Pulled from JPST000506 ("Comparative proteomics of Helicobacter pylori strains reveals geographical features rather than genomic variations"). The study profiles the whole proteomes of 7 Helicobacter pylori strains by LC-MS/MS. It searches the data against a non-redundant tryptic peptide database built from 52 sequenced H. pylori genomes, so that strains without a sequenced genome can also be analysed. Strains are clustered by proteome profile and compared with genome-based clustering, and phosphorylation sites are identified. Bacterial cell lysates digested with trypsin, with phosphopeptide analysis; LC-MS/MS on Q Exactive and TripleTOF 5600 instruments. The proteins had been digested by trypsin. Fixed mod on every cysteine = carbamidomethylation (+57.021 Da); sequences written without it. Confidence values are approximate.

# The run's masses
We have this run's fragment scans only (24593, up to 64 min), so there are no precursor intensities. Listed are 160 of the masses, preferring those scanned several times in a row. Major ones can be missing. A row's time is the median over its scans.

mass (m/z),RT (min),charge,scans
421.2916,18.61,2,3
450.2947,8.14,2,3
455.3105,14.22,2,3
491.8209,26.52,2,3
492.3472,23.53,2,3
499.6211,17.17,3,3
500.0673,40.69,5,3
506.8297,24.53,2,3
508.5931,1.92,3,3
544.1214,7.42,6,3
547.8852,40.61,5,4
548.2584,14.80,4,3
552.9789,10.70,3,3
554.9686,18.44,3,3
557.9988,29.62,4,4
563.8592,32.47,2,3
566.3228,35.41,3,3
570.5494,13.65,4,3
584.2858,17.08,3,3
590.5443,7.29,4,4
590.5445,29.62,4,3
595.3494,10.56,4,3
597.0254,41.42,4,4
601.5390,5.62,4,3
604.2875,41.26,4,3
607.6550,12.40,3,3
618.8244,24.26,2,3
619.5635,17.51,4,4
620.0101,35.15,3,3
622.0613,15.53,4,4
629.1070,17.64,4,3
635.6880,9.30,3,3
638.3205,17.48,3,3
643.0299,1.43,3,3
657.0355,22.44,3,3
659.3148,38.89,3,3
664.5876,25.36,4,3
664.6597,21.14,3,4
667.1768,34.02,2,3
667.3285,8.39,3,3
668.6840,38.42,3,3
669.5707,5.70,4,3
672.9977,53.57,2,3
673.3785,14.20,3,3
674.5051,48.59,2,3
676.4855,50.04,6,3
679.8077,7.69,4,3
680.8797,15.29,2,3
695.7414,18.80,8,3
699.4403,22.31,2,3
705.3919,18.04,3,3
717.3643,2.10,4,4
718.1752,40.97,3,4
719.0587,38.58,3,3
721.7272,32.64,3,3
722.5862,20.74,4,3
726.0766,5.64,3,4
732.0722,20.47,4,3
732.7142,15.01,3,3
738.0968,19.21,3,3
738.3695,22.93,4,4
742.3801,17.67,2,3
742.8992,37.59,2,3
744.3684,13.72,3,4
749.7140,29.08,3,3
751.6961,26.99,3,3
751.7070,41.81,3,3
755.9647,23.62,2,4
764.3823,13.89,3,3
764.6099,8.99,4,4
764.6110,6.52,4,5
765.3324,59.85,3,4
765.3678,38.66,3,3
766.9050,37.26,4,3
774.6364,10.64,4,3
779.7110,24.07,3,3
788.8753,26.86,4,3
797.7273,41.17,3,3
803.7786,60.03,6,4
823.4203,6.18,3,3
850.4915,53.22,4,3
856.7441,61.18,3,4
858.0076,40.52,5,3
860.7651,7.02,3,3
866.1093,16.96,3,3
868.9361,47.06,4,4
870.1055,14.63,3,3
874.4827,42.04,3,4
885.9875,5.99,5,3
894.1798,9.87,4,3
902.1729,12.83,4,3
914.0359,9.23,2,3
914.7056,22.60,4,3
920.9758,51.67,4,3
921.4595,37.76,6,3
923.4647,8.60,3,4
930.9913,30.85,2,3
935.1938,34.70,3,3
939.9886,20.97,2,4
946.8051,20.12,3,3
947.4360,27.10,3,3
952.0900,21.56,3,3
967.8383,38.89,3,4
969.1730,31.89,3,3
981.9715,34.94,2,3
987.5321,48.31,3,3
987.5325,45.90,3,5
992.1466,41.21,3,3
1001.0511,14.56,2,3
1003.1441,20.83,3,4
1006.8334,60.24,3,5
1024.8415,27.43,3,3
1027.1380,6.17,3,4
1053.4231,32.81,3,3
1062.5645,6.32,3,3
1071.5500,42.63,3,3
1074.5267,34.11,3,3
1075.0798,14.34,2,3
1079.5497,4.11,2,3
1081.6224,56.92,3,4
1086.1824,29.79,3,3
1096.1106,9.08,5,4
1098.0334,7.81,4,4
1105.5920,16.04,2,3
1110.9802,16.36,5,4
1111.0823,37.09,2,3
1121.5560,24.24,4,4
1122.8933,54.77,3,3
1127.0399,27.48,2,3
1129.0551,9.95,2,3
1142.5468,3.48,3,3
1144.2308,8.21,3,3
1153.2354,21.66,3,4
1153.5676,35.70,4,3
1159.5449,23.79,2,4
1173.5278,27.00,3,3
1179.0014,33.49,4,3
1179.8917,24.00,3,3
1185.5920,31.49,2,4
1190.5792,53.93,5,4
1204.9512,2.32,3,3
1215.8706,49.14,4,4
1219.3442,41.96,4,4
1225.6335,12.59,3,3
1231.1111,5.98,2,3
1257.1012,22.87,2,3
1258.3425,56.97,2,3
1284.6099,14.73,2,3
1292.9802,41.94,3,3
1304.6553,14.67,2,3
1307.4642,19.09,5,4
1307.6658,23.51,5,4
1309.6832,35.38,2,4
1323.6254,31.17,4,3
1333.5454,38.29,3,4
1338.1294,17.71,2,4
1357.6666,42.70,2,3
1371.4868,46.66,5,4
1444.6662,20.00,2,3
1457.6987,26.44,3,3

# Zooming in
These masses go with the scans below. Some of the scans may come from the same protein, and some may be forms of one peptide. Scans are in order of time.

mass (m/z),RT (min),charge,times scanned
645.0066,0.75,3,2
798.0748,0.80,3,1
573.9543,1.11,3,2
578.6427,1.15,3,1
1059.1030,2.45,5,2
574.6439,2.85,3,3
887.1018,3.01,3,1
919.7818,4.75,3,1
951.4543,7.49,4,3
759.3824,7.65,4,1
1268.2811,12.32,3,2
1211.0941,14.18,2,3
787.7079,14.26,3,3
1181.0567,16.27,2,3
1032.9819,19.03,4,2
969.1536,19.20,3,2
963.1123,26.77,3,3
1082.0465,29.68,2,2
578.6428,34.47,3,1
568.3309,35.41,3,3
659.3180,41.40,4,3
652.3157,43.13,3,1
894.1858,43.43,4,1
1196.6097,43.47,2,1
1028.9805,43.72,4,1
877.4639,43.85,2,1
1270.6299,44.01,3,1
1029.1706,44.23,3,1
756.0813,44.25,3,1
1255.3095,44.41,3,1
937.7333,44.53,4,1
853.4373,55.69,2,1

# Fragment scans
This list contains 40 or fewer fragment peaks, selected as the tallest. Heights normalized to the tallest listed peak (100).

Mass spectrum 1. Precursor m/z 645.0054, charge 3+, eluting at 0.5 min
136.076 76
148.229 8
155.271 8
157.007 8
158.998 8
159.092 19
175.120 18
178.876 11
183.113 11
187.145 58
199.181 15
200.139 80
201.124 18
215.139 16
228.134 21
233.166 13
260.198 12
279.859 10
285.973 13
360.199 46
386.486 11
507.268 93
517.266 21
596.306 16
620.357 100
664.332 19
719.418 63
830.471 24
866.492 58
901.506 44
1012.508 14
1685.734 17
Interpreted peaks: immonium Y (136.08); y1 (175.12); LS-18 internal (183.11); a2 (200.14); LS internal (201.12); b2 (228.13); y3 (360.20); y4 (507.27); y5 (620.36); y6 (719.42); y7 (866.49); y8-17 (1012.51)
Proposed peptides:
1. NLLSFNTNYFVIFANR [90%]

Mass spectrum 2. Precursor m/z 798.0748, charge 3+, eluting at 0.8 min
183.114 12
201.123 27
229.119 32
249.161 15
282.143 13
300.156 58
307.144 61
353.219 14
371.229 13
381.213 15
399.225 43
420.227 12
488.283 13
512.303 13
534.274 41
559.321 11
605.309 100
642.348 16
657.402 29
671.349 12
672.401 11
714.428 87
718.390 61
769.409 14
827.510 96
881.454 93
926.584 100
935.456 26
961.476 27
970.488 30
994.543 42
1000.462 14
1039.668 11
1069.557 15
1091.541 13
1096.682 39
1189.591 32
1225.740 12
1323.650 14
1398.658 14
Interpreted peaks: a2 (201.12); b2 (229.12); b3-18 (282.14); b3 (300.16); y2 (307.14); a4 (371.23); b4-18 (381.21); b4 (399.23); y3 (420.23); b5 (512.30); y4 (534.27); y5 (605.31); y6 (718.39); y7 (881.45); b11 (970.49); y8 (994.54); b12 (1069.56); y11 (1323.65); b15 (1398.66)
Proposed peptides:
1. EVAVLGGGDTAVEEAIYLANICK [99%]

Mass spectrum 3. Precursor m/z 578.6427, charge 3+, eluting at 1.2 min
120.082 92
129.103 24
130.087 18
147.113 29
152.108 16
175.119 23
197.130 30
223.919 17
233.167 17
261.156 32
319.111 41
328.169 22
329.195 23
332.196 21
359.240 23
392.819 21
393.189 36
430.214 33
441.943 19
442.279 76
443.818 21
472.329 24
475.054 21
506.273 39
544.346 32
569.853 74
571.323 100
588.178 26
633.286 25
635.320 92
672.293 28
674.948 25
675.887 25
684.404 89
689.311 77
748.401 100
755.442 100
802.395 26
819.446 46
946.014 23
Interpreted peaks: y1 (175.12); y3-64 (329.20); y3 (393.19); b4 (430.21); y4-64 (442.28); y4 (506.27); y5-64 (571.32); y5 (635.32); b6-17 (672.29); y6-64 (684.40); b6 (689.31); y6 (748.40); y7-64 (755.44); b7 (802.40); y7 (819.45)
Proposed peptides:
1. MNLAMQLLALEIAM[Oxidation]R [99%]

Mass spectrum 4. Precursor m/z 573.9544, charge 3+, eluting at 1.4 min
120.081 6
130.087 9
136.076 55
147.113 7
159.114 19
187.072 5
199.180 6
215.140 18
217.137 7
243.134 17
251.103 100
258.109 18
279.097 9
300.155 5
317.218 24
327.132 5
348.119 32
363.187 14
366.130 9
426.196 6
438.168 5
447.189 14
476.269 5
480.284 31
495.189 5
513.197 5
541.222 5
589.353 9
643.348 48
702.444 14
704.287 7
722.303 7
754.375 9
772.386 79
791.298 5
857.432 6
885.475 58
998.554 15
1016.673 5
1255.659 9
Interpreted peaks: y1-17 (130.09); immonium Y (136.08); y1 (147.11); y3^2+ (159.11); GE internal (187.07); EI-28 internal (215.14); EI internal (243.13); a2 (251.10); AGE internal (258.11); b2 (279.10); GEI internal (300.16); y3 (317.22); YY internal (327.13); b3-18 (348.12); b3 (366.13); b4-18 (447.19); y4 (480.28); EYYG internal (513.20); y5 (643.35); b7-18 (704.29); b7 (722.30); y6-18 (754.38); y6 (772.39); y7 (885.48); y8 (998.55); y11 (1255.66)
Proposed peptides:
1. DYSVAGEILEYYGIK [99%]

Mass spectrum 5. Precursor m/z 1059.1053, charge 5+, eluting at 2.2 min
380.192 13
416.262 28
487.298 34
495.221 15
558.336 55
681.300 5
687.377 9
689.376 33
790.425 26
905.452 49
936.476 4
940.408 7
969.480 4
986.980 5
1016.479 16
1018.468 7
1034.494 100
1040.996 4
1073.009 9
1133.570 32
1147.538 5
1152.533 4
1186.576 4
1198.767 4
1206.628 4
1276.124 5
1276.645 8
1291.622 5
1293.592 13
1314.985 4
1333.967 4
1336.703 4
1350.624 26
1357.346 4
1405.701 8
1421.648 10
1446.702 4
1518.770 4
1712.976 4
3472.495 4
Interpreted peaks: no ion series assigned
Proposed peptides: no confident match

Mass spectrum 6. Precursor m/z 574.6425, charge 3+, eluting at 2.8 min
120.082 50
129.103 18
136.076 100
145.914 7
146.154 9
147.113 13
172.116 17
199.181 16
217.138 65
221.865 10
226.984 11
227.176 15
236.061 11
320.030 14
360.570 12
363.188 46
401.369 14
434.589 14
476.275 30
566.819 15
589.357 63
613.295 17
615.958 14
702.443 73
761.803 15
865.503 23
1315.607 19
Interpreted peaks: no ion series assigned
Proposed peptides: unidentified

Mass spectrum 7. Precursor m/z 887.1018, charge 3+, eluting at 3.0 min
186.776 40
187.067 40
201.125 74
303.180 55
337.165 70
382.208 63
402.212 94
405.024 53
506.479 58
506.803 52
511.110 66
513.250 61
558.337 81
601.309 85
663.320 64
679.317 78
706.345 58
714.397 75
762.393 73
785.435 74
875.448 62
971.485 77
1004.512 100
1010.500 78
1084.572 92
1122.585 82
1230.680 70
Interpreted peaks: b4-18 (382.21); y3 (402.21); y4-17 (513.25); y5 (601.31); y6 (714.40); y7 (785.44); y9 (971.49); y10 (1084.57)
Proposed peptides:
1. QASITMGPSGNGGAAGAFLDAALAQHVF [60%]

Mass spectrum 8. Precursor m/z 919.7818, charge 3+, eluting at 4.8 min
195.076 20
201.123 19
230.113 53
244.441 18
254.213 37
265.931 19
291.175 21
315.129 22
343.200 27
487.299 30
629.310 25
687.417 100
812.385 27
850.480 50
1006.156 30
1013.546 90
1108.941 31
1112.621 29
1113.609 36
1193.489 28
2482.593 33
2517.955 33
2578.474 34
Interpreted peaks: no ion series assigned
Proposed peptides: no reliable match

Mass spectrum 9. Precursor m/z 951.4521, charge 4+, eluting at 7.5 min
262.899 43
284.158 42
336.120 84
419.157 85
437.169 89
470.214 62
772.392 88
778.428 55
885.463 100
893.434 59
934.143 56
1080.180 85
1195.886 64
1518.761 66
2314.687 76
Interpreted peaks: b3 (336.12); b4-18 (419.16); b4 (437.17); y6 (772.39); y7 (885.46)
Proposed peptides:
1. GYDTIQANEMIGFKDDERDYSVAGEILEYYGIK [60%]

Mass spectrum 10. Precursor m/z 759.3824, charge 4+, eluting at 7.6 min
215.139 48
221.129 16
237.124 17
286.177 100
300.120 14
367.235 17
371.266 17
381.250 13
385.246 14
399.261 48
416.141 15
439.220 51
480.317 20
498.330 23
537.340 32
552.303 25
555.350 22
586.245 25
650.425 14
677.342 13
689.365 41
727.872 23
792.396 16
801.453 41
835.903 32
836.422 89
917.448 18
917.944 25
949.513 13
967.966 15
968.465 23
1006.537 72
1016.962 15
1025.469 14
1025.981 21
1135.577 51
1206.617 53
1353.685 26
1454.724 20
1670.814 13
Interpreted peaks: no ion series assigned
Proposed peptides: not identified

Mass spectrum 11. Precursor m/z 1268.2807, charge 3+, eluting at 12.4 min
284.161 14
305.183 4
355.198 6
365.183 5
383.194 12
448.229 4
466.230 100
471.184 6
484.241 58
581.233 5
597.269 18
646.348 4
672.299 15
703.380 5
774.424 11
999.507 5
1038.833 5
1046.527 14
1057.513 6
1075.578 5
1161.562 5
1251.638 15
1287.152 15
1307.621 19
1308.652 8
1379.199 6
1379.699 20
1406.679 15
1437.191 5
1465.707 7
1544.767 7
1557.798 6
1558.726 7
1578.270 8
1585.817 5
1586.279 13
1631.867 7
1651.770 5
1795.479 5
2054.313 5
Interpreted peaks: y3 (305.18); b4-17 (383.19); b5-17 (484.24); b7-17 (672.30); y21^2+ (1057.51); y12 (1161.56); y25^2+ (1251.64); y26^2+ (1287.15); y13 (1308.65); y29^2+ (1379.70); y30^2+ (1437.19); y31^2+ (1465.71); y15 (1544.77); b18-18 (1558.73); y34^2+ (1586.28); y35^2+ (1651.77)
Proposed peptides:
1. QASITMGPSGN[Deamidated]GGAAGAFLDAALAQHVFNSANAGNDLSAK [85%]

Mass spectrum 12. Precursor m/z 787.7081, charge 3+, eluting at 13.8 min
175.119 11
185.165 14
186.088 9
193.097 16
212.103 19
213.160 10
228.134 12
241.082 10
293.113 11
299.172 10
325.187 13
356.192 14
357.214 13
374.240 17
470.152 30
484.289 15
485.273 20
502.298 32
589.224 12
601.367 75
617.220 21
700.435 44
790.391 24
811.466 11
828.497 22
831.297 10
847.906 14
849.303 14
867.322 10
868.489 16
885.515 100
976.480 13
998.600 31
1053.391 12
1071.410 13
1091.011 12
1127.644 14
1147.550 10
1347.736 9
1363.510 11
Interpreted peaks: GQ internal (186.09); QV internal (228.13); b2-18 (241.08); YE internal (293.11); LGQ internal (299.17); VQQ internal (356.19); y3-17 (357.21); y3 (374.24); b5-18 (470.15); y4-18 (484.29); y4-17 (485.27); y4 (502.30); y5 (601.37); b6-18 (617.22); y6 (700.44); y7-17 (811.47); y7 (828.50); b8-18 (849.30); b8 (867.32); y8-17 (868.49); y8 (885.52); y9 (998.60); b10-18 (1053.39); b10 (1071.41); y10 (1127.64); y12 (1347.74); b12 (1363.51)
Proposed peptides:
1. EEDGGFMTFGYELGQVVQQVK [99%]

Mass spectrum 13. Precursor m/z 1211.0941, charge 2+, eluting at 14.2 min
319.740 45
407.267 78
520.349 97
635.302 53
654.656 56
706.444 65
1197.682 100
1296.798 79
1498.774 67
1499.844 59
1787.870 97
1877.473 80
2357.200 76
Interpreted peaks: y3 (407.27); y4 (520.35); b6 (635.30); y9 (1197.68); y12 (1498.77)
Proposed peptides:
1. GVIDSYCQSDVLNTYWLFLK [90%]

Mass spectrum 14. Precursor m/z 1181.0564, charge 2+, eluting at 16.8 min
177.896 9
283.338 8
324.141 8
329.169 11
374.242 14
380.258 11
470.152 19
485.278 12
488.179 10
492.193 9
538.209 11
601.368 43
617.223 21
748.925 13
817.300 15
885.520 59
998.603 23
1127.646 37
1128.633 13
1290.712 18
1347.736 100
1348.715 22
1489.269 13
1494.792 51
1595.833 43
The same neutral mass as scan 12, in a different charge state, but 3 min later. Recurring here: scan 12's y3, y5, y8, y9, y10 and y12.
Interpreted peaks: y3 (374.24); b5-18 (470.15); y4-17 (485.28); y5 (601.37); b6-18 (617.22); y8 (885.52); y9 (998.60); y10 (1127.65); y11 (1290.71); y12 (1347.74); y13 (1494.79); y14 (1595.83)
Proposed peptides:
1. EEDGGFMTFGYELGQVVQQVK [90%]

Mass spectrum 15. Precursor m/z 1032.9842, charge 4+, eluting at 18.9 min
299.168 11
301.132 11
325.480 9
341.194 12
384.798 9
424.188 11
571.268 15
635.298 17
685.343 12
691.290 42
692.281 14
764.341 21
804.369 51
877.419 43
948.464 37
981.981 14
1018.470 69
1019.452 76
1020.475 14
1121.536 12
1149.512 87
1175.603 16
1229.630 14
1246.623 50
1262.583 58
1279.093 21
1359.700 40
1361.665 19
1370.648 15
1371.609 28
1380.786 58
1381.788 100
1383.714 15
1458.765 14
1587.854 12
Interpreted peaks: b2 (301.13); y3 (341.19); y5 (635.30); b5 (691.29); y6 (764.34); b6 (804.37); y7 (877.42); y8 (948.46); y17^2+ (981.98); b8 (1018.47); b9 (1149.51); y10 (1175.60); y11 (1246.62); b10 (1262.58); y12 (1359.70); y13 (1458.77)
Proposed peptides:
1. YHDQFIVDMIQGGAGTSTNMNM[Oxidation]NEVIANLALEYMGHK [75%]
2. YHDQFIVDMIQGGAGTSTNM[Oxidation]NMNEVIANLALEYMGHK [10%]
These differ only in where the modification sits.

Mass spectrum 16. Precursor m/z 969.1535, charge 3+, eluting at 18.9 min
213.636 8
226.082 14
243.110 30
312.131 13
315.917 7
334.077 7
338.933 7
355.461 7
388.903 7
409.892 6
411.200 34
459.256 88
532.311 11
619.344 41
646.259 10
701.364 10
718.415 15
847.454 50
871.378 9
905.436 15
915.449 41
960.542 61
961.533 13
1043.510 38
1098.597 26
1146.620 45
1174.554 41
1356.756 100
Interpreted peaks: b2-17 (226.08); b2 (243.11); b3-18 (312.13); b4-18 (411.20); y5 (532.31); y6 (619.34); y7 (718.42); y8 (847.45); b8 (905.44); y9 (960.54); y10 (1146.62); y12 (1356.76)
Proposed peptides:
1. NQSVAYEILCENQPLWIEVSTNLGK [90%]

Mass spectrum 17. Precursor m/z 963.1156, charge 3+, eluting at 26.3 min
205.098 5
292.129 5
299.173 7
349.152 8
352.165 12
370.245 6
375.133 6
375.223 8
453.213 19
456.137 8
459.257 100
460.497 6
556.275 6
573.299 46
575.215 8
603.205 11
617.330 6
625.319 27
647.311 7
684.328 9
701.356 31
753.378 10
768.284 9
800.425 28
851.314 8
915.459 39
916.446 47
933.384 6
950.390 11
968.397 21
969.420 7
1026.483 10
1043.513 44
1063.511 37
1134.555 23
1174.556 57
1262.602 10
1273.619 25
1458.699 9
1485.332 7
Interpreted peaks: ALN internal (299.17); y3 (375.22); y5 (625.32); y6 (753.38); y7 (916.45); y8 (1063.51)
Proposed peptides:
1. FFTPELNESALNGFQEFYQSYDLK [60%]

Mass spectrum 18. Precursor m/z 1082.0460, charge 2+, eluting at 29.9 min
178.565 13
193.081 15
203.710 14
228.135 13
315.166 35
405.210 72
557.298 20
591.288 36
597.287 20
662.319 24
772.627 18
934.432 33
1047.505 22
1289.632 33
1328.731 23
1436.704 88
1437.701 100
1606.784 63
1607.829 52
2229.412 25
Interpreted peaks: LN internal (228.14); b3 (315.17); y4 (405.21); b5 (557.30); y5 (591.29); b6-17 (597.29); y6 (662.32); y9 (934.43); y10 (1047.51); y12 (1289.63); y13 (1436.70); y13 isotope (1437.70); y15 (1606.78)
Proposed peptides:
1. SLNLEGIFNQLSNAAWSGNK [90%]

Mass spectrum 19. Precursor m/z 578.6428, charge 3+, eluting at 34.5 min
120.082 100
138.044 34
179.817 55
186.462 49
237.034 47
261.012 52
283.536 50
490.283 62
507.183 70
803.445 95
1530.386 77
Interpreted peaks: y4 (490.28); y7 (803.45)
Proposed peptides:
1. MNLAM[Oxidation]QLLALEIAMR [45%]
2. M[Oxidation]NLAMQLLALEIAMR [15%]
These differ only in where the modification sits.

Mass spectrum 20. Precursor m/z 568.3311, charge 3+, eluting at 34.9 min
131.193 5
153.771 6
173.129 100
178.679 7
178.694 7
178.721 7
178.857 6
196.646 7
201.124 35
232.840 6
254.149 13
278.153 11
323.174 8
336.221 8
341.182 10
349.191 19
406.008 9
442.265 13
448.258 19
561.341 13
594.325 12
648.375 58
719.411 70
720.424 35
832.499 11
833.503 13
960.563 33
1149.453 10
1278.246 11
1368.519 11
Interpreted peaks: a2 (173.13); b2 (201.12); b3-18 (254.15); y2 (278.15); b4-18 (341.18); y3 (349.19); y4 (448.26); y5 (561.34); y6 (648.38); y7 (719.41); y8 (832.50); y10 (960.56)
Proposed peptides:
1. SLASVTAIGAIASLVAMK [99%]

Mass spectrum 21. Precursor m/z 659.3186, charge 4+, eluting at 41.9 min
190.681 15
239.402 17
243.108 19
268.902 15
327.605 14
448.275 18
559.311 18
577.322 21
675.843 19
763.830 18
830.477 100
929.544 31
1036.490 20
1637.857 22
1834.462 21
Interpreted peaks: y4 (448.28); y5-18 (559.31); y5 (577.32); y18^2+ (1036.49)
Proposed peptides:
1. AGFTSVMIDASHHAFEENLELTSK [60%]

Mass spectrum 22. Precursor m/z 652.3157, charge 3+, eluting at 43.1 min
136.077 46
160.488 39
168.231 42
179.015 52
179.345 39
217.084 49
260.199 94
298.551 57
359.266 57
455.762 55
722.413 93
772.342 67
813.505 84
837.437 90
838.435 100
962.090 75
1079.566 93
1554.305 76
Interpreted peaks: b2 (217.08); y2 (260.20); y3 (359.27); y6 (722.41); y7 (837.44); y9 (1079.57)
Proposed peptides:
1. ESASECIVEIDESFVLK [50%]
2. ESASECVIEIDESFVLK [40%]
The fragments do not clearly separate these candidates.

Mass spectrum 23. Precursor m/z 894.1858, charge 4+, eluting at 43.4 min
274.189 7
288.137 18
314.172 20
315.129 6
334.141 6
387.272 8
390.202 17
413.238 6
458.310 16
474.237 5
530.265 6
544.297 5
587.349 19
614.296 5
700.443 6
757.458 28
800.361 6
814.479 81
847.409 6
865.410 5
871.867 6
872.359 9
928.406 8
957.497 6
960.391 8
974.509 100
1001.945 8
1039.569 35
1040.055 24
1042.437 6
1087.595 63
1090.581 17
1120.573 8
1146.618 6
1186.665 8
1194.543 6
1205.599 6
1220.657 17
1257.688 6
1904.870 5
Interpreted peaks: y2 (274.19); b3 (288.14); LEA internal (314.17); GEQ internal (315.13); FGE internal (334.14); y3 (387.27); EAIV internal (413.24); y4 (458.31); b5 (530.27); y10^2+ (544.30); y5 (587.35); y6 (700.44); y7 (757.46); y8 (814.48); b8-18 (847.41); b8 (865.41); b15^2+ (871.87); b16^2+ (928.41); y9 (974.51); b17^2+ (1001.95); y10 (1087.60); y11 (1186.67); y12 (1257.69)
Proposed peptides:
1. MGVLETSFKEECESDLFGEQAVLCGGLEAIVR [90%]

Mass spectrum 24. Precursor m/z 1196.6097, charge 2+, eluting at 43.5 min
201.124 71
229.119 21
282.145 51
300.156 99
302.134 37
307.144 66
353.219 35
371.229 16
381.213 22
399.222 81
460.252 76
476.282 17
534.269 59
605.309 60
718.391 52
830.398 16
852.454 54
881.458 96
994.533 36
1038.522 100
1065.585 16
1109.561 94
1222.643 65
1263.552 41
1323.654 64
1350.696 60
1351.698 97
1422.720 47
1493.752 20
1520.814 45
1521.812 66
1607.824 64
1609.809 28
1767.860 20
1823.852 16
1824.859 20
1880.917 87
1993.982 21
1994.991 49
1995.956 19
Same neutral mass as scan 2, at another charge, but 43 min later. Recurring here: that scan's b4, y2, y4, y5, y6, y7, y8 and y11.
Interpreted peaks: a2 (201.12); b2 (229.12); b3-18 (282.15); b3 (300.16); y2 (307.14); a4 (371.23); b4-18 (381.21); b4 (399.22); y4 (534.27); y5 (605.31); y6 (718.39); y7 (881.46); y8 (994.53); y20-17^2+ (1038.52); y9 (1065.59); y11 (1323.65); y12 (1422.72); y13 (1493.75); y17 (1823.85); y17 isotope (1824.86); y18 (1880.92); y19 (1993.98); y19 isotope (1994.99)
Proposed peptides:
1. EVAVLGGGDTAVEEAIYLANICK [99%]
Probable co-eluting peptide: SVDMGFFSGIQLAGETFQSTLR (2+, m/z 1196.09): b3 (302.13); y4 (476.28); y7 (852.45); y10 (1109.56); y11 (1222.64); y12 (1350.70); y14 (1520.81)

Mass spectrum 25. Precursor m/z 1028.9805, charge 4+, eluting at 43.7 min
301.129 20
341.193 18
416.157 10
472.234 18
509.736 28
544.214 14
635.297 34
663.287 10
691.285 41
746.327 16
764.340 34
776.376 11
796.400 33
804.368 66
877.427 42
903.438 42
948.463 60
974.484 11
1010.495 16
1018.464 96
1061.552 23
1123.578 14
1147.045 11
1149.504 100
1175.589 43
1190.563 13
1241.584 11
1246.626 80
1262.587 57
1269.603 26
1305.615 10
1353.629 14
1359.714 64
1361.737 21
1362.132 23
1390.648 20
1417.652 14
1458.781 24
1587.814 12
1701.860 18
Interpreted peaks: b2 (301.13); y3 (341.19); b3 (416.16); y4 (472.23); b8^2+ (509.74); b4 (544.21); y5 (635.30); a5 (663.29); b5 (691.29); y6-18 (746.33); y6 (764.34); a6 (776.38); b6 (804.37); y7 (877.43); b7 (903.44); y8 (948.46); b8 (1018.46); y9 (1061.55); y20^2+ (1147.05); b9 (1149.50); y10 (1175.59); y21^2+ (1190.56); y11 (1246.63); b10 (1262.59); y23^2+ (1269.60); y26-17^2+ (1353.63); y12 (1359.71); y26^2+ (1362.13); b11 (1390.65); y27-17^2+ (1417.65); y13 (1458.78); y14 (1587.81); y15 (1701.86)
Proposed peptides:
1. YHDQFIVDMIQGGAGTSTNMNMNEVIANLALEYMGHK [99%]

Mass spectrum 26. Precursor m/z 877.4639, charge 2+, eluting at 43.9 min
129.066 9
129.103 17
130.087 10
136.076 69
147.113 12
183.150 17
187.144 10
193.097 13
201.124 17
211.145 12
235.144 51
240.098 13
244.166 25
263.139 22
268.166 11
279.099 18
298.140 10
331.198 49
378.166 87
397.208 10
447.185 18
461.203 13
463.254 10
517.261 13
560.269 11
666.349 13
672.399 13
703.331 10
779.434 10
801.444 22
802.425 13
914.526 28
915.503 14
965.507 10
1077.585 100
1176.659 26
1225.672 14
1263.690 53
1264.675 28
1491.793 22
Interpreted peaks: y1-18 (129.10); y1-17 (130.09); immonium Y (136.08); y1 (147.11); LS internal (201.12); a2 (235.14); y2 (244.17); b2 (263.14); YD internal (279.10); y3 (331.20); b3 (378.17); LSVY internal (463.25); b5-18 (560.27); y6 (672.40); y7 (801.44); y8 (914.53); y9 (1077.59); y10 (1176.66); y11 (1263.69); y13 (1491.79)
Proposed peptides:
1. VYDLSVYIEEVLSPK [99%]

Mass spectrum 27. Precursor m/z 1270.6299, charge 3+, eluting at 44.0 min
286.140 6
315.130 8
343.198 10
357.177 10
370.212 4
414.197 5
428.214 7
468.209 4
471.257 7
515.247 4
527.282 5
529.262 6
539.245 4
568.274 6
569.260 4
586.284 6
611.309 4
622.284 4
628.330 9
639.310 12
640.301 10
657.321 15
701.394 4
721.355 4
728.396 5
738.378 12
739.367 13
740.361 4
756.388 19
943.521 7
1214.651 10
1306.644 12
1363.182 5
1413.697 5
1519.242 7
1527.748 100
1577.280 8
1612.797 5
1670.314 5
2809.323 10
Interpreted peaks: DAV internal (286.14); QDA internal (315.13); b3 (343.20); LQD internal (357.18); QLQ internal (370.21); QDAV internal (414.20); LQDA internal (428.21); b4 (471.26); b5-18 (568.27); b5-17 (569.26); b5 (586.28); b6-18 (639.31); b6 (657.32); y6 (701.39); a7 (728.40); b7-18 (738.38); b7-17 (739.37); b7 (756.39); y8 (943.52); y10 (1214.65); y22^2+ (1306.64); y23^2+ (1363.18); y24^2+ (1413.70); y26-17^2+ (1519.24); y26^2+ (1527.75); y27^2+ (1577.28); y28^2+ (1612.80); y29^2+ (1670.31)
Proposed peptides:
1. TQLQDAVPMTLGQEFETYALMIDRDIEQVLDAR [90%]

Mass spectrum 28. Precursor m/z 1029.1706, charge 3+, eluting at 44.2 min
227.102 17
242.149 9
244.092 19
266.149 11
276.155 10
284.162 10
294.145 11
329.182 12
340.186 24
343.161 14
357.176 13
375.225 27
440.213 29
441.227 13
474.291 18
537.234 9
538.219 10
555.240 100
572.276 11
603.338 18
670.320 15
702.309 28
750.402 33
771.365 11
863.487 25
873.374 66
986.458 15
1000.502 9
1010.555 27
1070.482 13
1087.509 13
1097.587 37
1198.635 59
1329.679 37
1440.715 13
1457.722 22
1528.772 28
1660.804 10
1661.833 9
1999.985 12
Interpreted peaks: PE internal (227.10); IQ internal (242.15); QD internal (244.09); y2 (276.16); a3 (284.16); b3-18 (294.15); SIQ internal (329.18); PEL internal (340.19); IQD internal (357.18); y3 (375.23); b4 (440.21); y4 (474.29); b5-18 (537.23); b5-17 (538.22); b5 (555.24); y5 (603.34); PELMAQ internal (670.32); b6 (702.31); y6 (750.40); y7 (863.49); b8 (873.37); b9 (986.46); y8 (1010.56); b10-17 (1070.48); b10 (1087.51); y9 (1097.59); y10 (1198.64); y11 (1329.68); y12-17 (1440.72); y12 (1457.72); y13 (1528.77)
Proposed peptides:
1. [Gln->pyro-Glu]-QSIQDFNGITPELMAQMTSFIFEVVEK [99%]

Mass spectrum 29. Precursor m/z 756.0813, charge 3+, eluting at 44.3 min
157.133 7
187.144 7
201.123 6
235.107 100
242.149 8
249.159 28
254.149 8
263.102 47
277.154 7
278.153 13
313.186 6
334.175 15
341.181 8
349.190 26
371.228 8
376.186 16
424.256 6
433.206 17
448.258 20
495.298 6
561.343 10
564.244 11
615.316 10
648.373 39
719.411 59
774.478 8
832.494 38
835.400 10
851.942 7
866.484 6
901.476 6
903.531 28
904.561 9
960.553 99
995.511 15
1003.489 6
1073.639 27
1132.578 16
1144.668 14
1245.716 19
Against scan 20, the neutral mass is about 563.25 Da heavier. The peaks in common include that scan's y2, y3, y4, y5, y6, y7, y8 and y10.
Interpreted peaks: SL internal (201.12); a2 (235.11); AIG internal (242.15); b2 (263.10); y2 (278.15); AIGA internal (313.19); y3 (349.19); LASV internal (371.23); b3 (376.19); b4 (433.21); y4 (448.26); y5 (561.34); b5 (564.24); y6 (648.37); y7 (719.41); y8 (832.49); b8 (835.40); y9 (903.53); y10 (960.55); b10-18 (1003.49); y11 (1073.64); y12 (1144.67); y13 (1245.72)
Proposed peptides:
1. DFLGMSLASVTAIGAIASLVAMK [99%]

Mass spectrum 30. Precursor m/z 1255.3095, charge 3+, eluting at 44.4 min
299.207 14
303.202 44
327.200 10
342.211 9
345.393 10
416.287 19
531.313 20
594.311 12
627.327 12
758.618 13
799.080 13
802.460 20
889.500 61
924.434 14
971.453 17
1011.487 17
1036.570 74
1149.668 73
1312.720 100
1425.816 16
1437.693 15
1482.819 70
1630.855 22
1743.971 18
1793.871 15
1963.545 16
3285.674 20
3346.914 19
Interpreted peaks: a4 (299.21); y3 (303.20); b4 (327.20); y4 (416.29); y5 (531.31); y8 (802.46); y9 (889.50); b10 (971.45); y10 (1036.57); y11 (1149.67); y12 (1312.72); y13 (1425.82); y14 (1482.82)
Proposed peptides:
1. VGGIVANMNDLSTYMVENLLM[Oxidation]GLYLFSSALDLGVK [80%]
2. VGGIVANMNDLSTYM[Oxidation]VENLLMGLYLFSSALDLGVK [10%]
These differ only in where the modification sits.

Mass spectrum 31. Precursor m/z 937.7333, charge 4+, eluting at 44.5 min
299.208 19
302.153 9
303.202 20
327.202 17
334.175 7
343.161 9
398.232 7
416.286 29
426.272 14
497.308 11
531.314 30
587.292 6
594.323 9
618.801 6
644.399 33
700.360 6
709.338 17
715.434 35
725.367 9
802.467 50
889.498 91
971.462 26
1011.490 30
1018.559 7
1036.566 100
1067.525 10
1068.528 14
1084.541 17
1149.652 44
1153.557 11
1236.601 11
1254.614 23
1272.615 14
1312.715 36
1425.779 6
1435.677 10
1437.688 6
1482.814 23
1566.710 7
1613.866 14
Interpreted peaks: a4 (299.21); LMG internal (302.15); y3 (303.20); b4 (327.20); GLY internal (334.18); NDL internal (343.16); y4 (416.29); b5 (426.27); b6 (497.31); y5 (531.31); b7-17 (594.32); y6 (644.40); y7 (715.43); b8-17 (725.37); y8 (802.47); y9 (889.50); b10 (971.46); y10-18 (1018.56); y10 (1036.57); b11-17 (1067.53); b11 (1084.54); y11 (1149.65); b12-18 (1153.56); b13-18 (1254.61); b13 (1272.62); y12 (1312.72); b14 (1435.68); y14 (1482.81); y15 (1613.87)
Proposed peptides:
1. VGGIVANMNDLSTYMVENLLMGLYLFSSALDLGVK [99%]

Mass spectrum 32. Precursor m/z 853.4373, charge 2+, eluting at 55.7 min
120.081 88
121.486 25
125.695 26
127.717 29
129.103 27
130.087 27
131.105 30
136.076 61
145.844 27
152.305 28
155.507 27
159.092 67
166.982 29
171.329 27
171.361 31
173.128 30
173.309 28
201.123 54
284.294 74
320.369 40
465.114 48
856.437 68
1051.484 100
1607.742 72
Interpreted peaks: no ion series assigned
Proposed peptides: no confident match

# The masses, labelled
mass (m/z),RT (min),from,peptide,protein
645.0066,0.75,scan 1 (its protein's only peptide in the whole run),NLLSFNTNYFVIFANR,Ligand-gated channel (A0A496JCD6) (rests on one peptide)
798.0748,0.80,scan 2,EVAVLGGGDTAVEEAIYLANICK,trxB
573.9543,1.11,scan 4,DYSVAGEILEYYGIK,ribA
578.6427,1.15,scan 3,MNLAMQLLALEIAM[Oxidation]R,glmS
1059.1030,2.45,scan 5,unassigned,-
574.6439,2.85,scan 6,unassigned,-
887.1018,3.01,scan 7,QASITMGPSGNGGAAGAFLDAALAQHVF (uncertain),"alpB, if the peptide is right"
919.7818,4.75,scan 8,unassigned,-
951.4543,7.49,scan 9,GYDTIQANEMIGFKDDERDYSVAGEILEYYGIK (uncertain),"ribA, if the peptide is right"
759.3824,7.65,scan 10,unassigned,-
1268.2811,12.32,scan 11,QASITMGPSGN[Deamidated]GGAAGAFLDAALAQHVFNSANAGNDLSAK,alpB
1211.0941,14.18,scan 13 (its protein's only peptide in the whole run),GVIDSYCQSDVLNTYWLFLK,a variant or close relative of 3'-5' exonuclease (A0ABD7CCB3) (rests on one peptide)
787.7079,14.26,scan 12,EEDGGFMTFGYELGQVVQQVK,alpB
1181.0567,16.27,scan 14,EEDGGFMTFGYELGQVVQQVK,alpB
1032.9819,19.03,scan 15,YHDQFIVDMIQGGAGTSTNMNM[Oxidation]NEVIANLALEYMGHK (site uncertain),a variant or close relative of aspA
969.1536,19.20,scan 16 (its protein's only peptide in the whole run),NQSVAYEILCENQPLWIEVSTNLGK,Periplasmic protein (A0ABD7CCL4) (rests on one peptide)
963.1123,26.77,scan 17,FFTPELNESALNGFQEFYQSYDLK (uncertain),"D-lactate dehydrogenase (cytochrome) (A0A2T6V1C8), if the peptide is right"
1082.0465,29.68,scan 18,SLNLEGIFNQLSNAAWSGNK,dapD
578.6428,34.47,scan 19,MNLAM[Oxidation]QLLALEIAMR (only a guess),"glmS, if the peptide is right"
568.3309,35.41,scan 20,SLASVTAIGAIASLVAMK,Ubiquinol-cytochrome c reductase iron-sulfur subunit (A0A0L0PLF0)
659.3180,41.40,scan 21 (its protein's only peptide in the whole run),AGFTSVMIDASHHAFEENLELTSK (uncertain),"fba, if the peptide is right (rests on one peptide)"
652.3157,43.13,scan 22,ESASECIVEIDESFVLK (only a guess),-
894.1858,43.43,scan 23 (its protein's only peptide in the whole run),MGVLETSFKEECESDLFGEQAVLCGGLEAIVR,ilvC (rests on one peptide)
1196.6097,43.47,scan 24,EVAVLGGGDTAVEEAIYLANICK,trxB
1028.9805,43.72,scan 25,YHDQFIVDMIQGGAGTSTNMNMNEVIANLALEYMGHK,a variant or close relative of aspA
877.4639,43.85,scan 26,VYDLSVYIEEVLSPK,D-lactate dehydrogenase (cytochrome) (A0A2T6V1C8)
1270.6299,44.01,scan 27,TQLQDAVPMTLGQEFETYALMIDRDIEQVLDAR,a variant or close relative of aspA
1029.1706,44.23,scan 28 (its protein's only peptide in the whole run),[Gln->pyro-Glu]-QSIQDFNGITPELMAQMTSFIFEVVEK,HP_0404 (rests on one peptide)
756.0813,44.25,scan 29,DFLGMSLASVTAIGAIASLVAMK,Ubiquinol-cytochrome c reductase iron-sulfur subunit (A0A0L0PLF0)
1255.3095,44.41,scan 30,VGGIVANMNDLSTYMVENLLM[Oxidation]GLYLFSSALDLGVK (site uncertain),fcl
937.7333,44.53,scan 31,VGGIVANMNDLSTYMVENLLMGLYLFSSALDLGVK,fcl
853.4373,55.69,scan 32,unassigned,-

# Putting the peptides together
- Scans 11, 12 and 14: 2 peptides of Adhesin (alpB, A0PAR3). These scans cover residues 42-62 and 238-277 of its 528 residues. Scan 7 may belong here too.
- Scans 15, 25 and 27: 2 peptides of Aspartate ammonia-lyase (aspA, P56149) or of its close relatives.
- Scans 20 and 29: 2 peptides of Ubiquinol-cytochrome c reductase iron-sulfur subunit (BIZ48_02200, A0A0L0PLF0). These scans cover residues 8-30 of its 167 residues.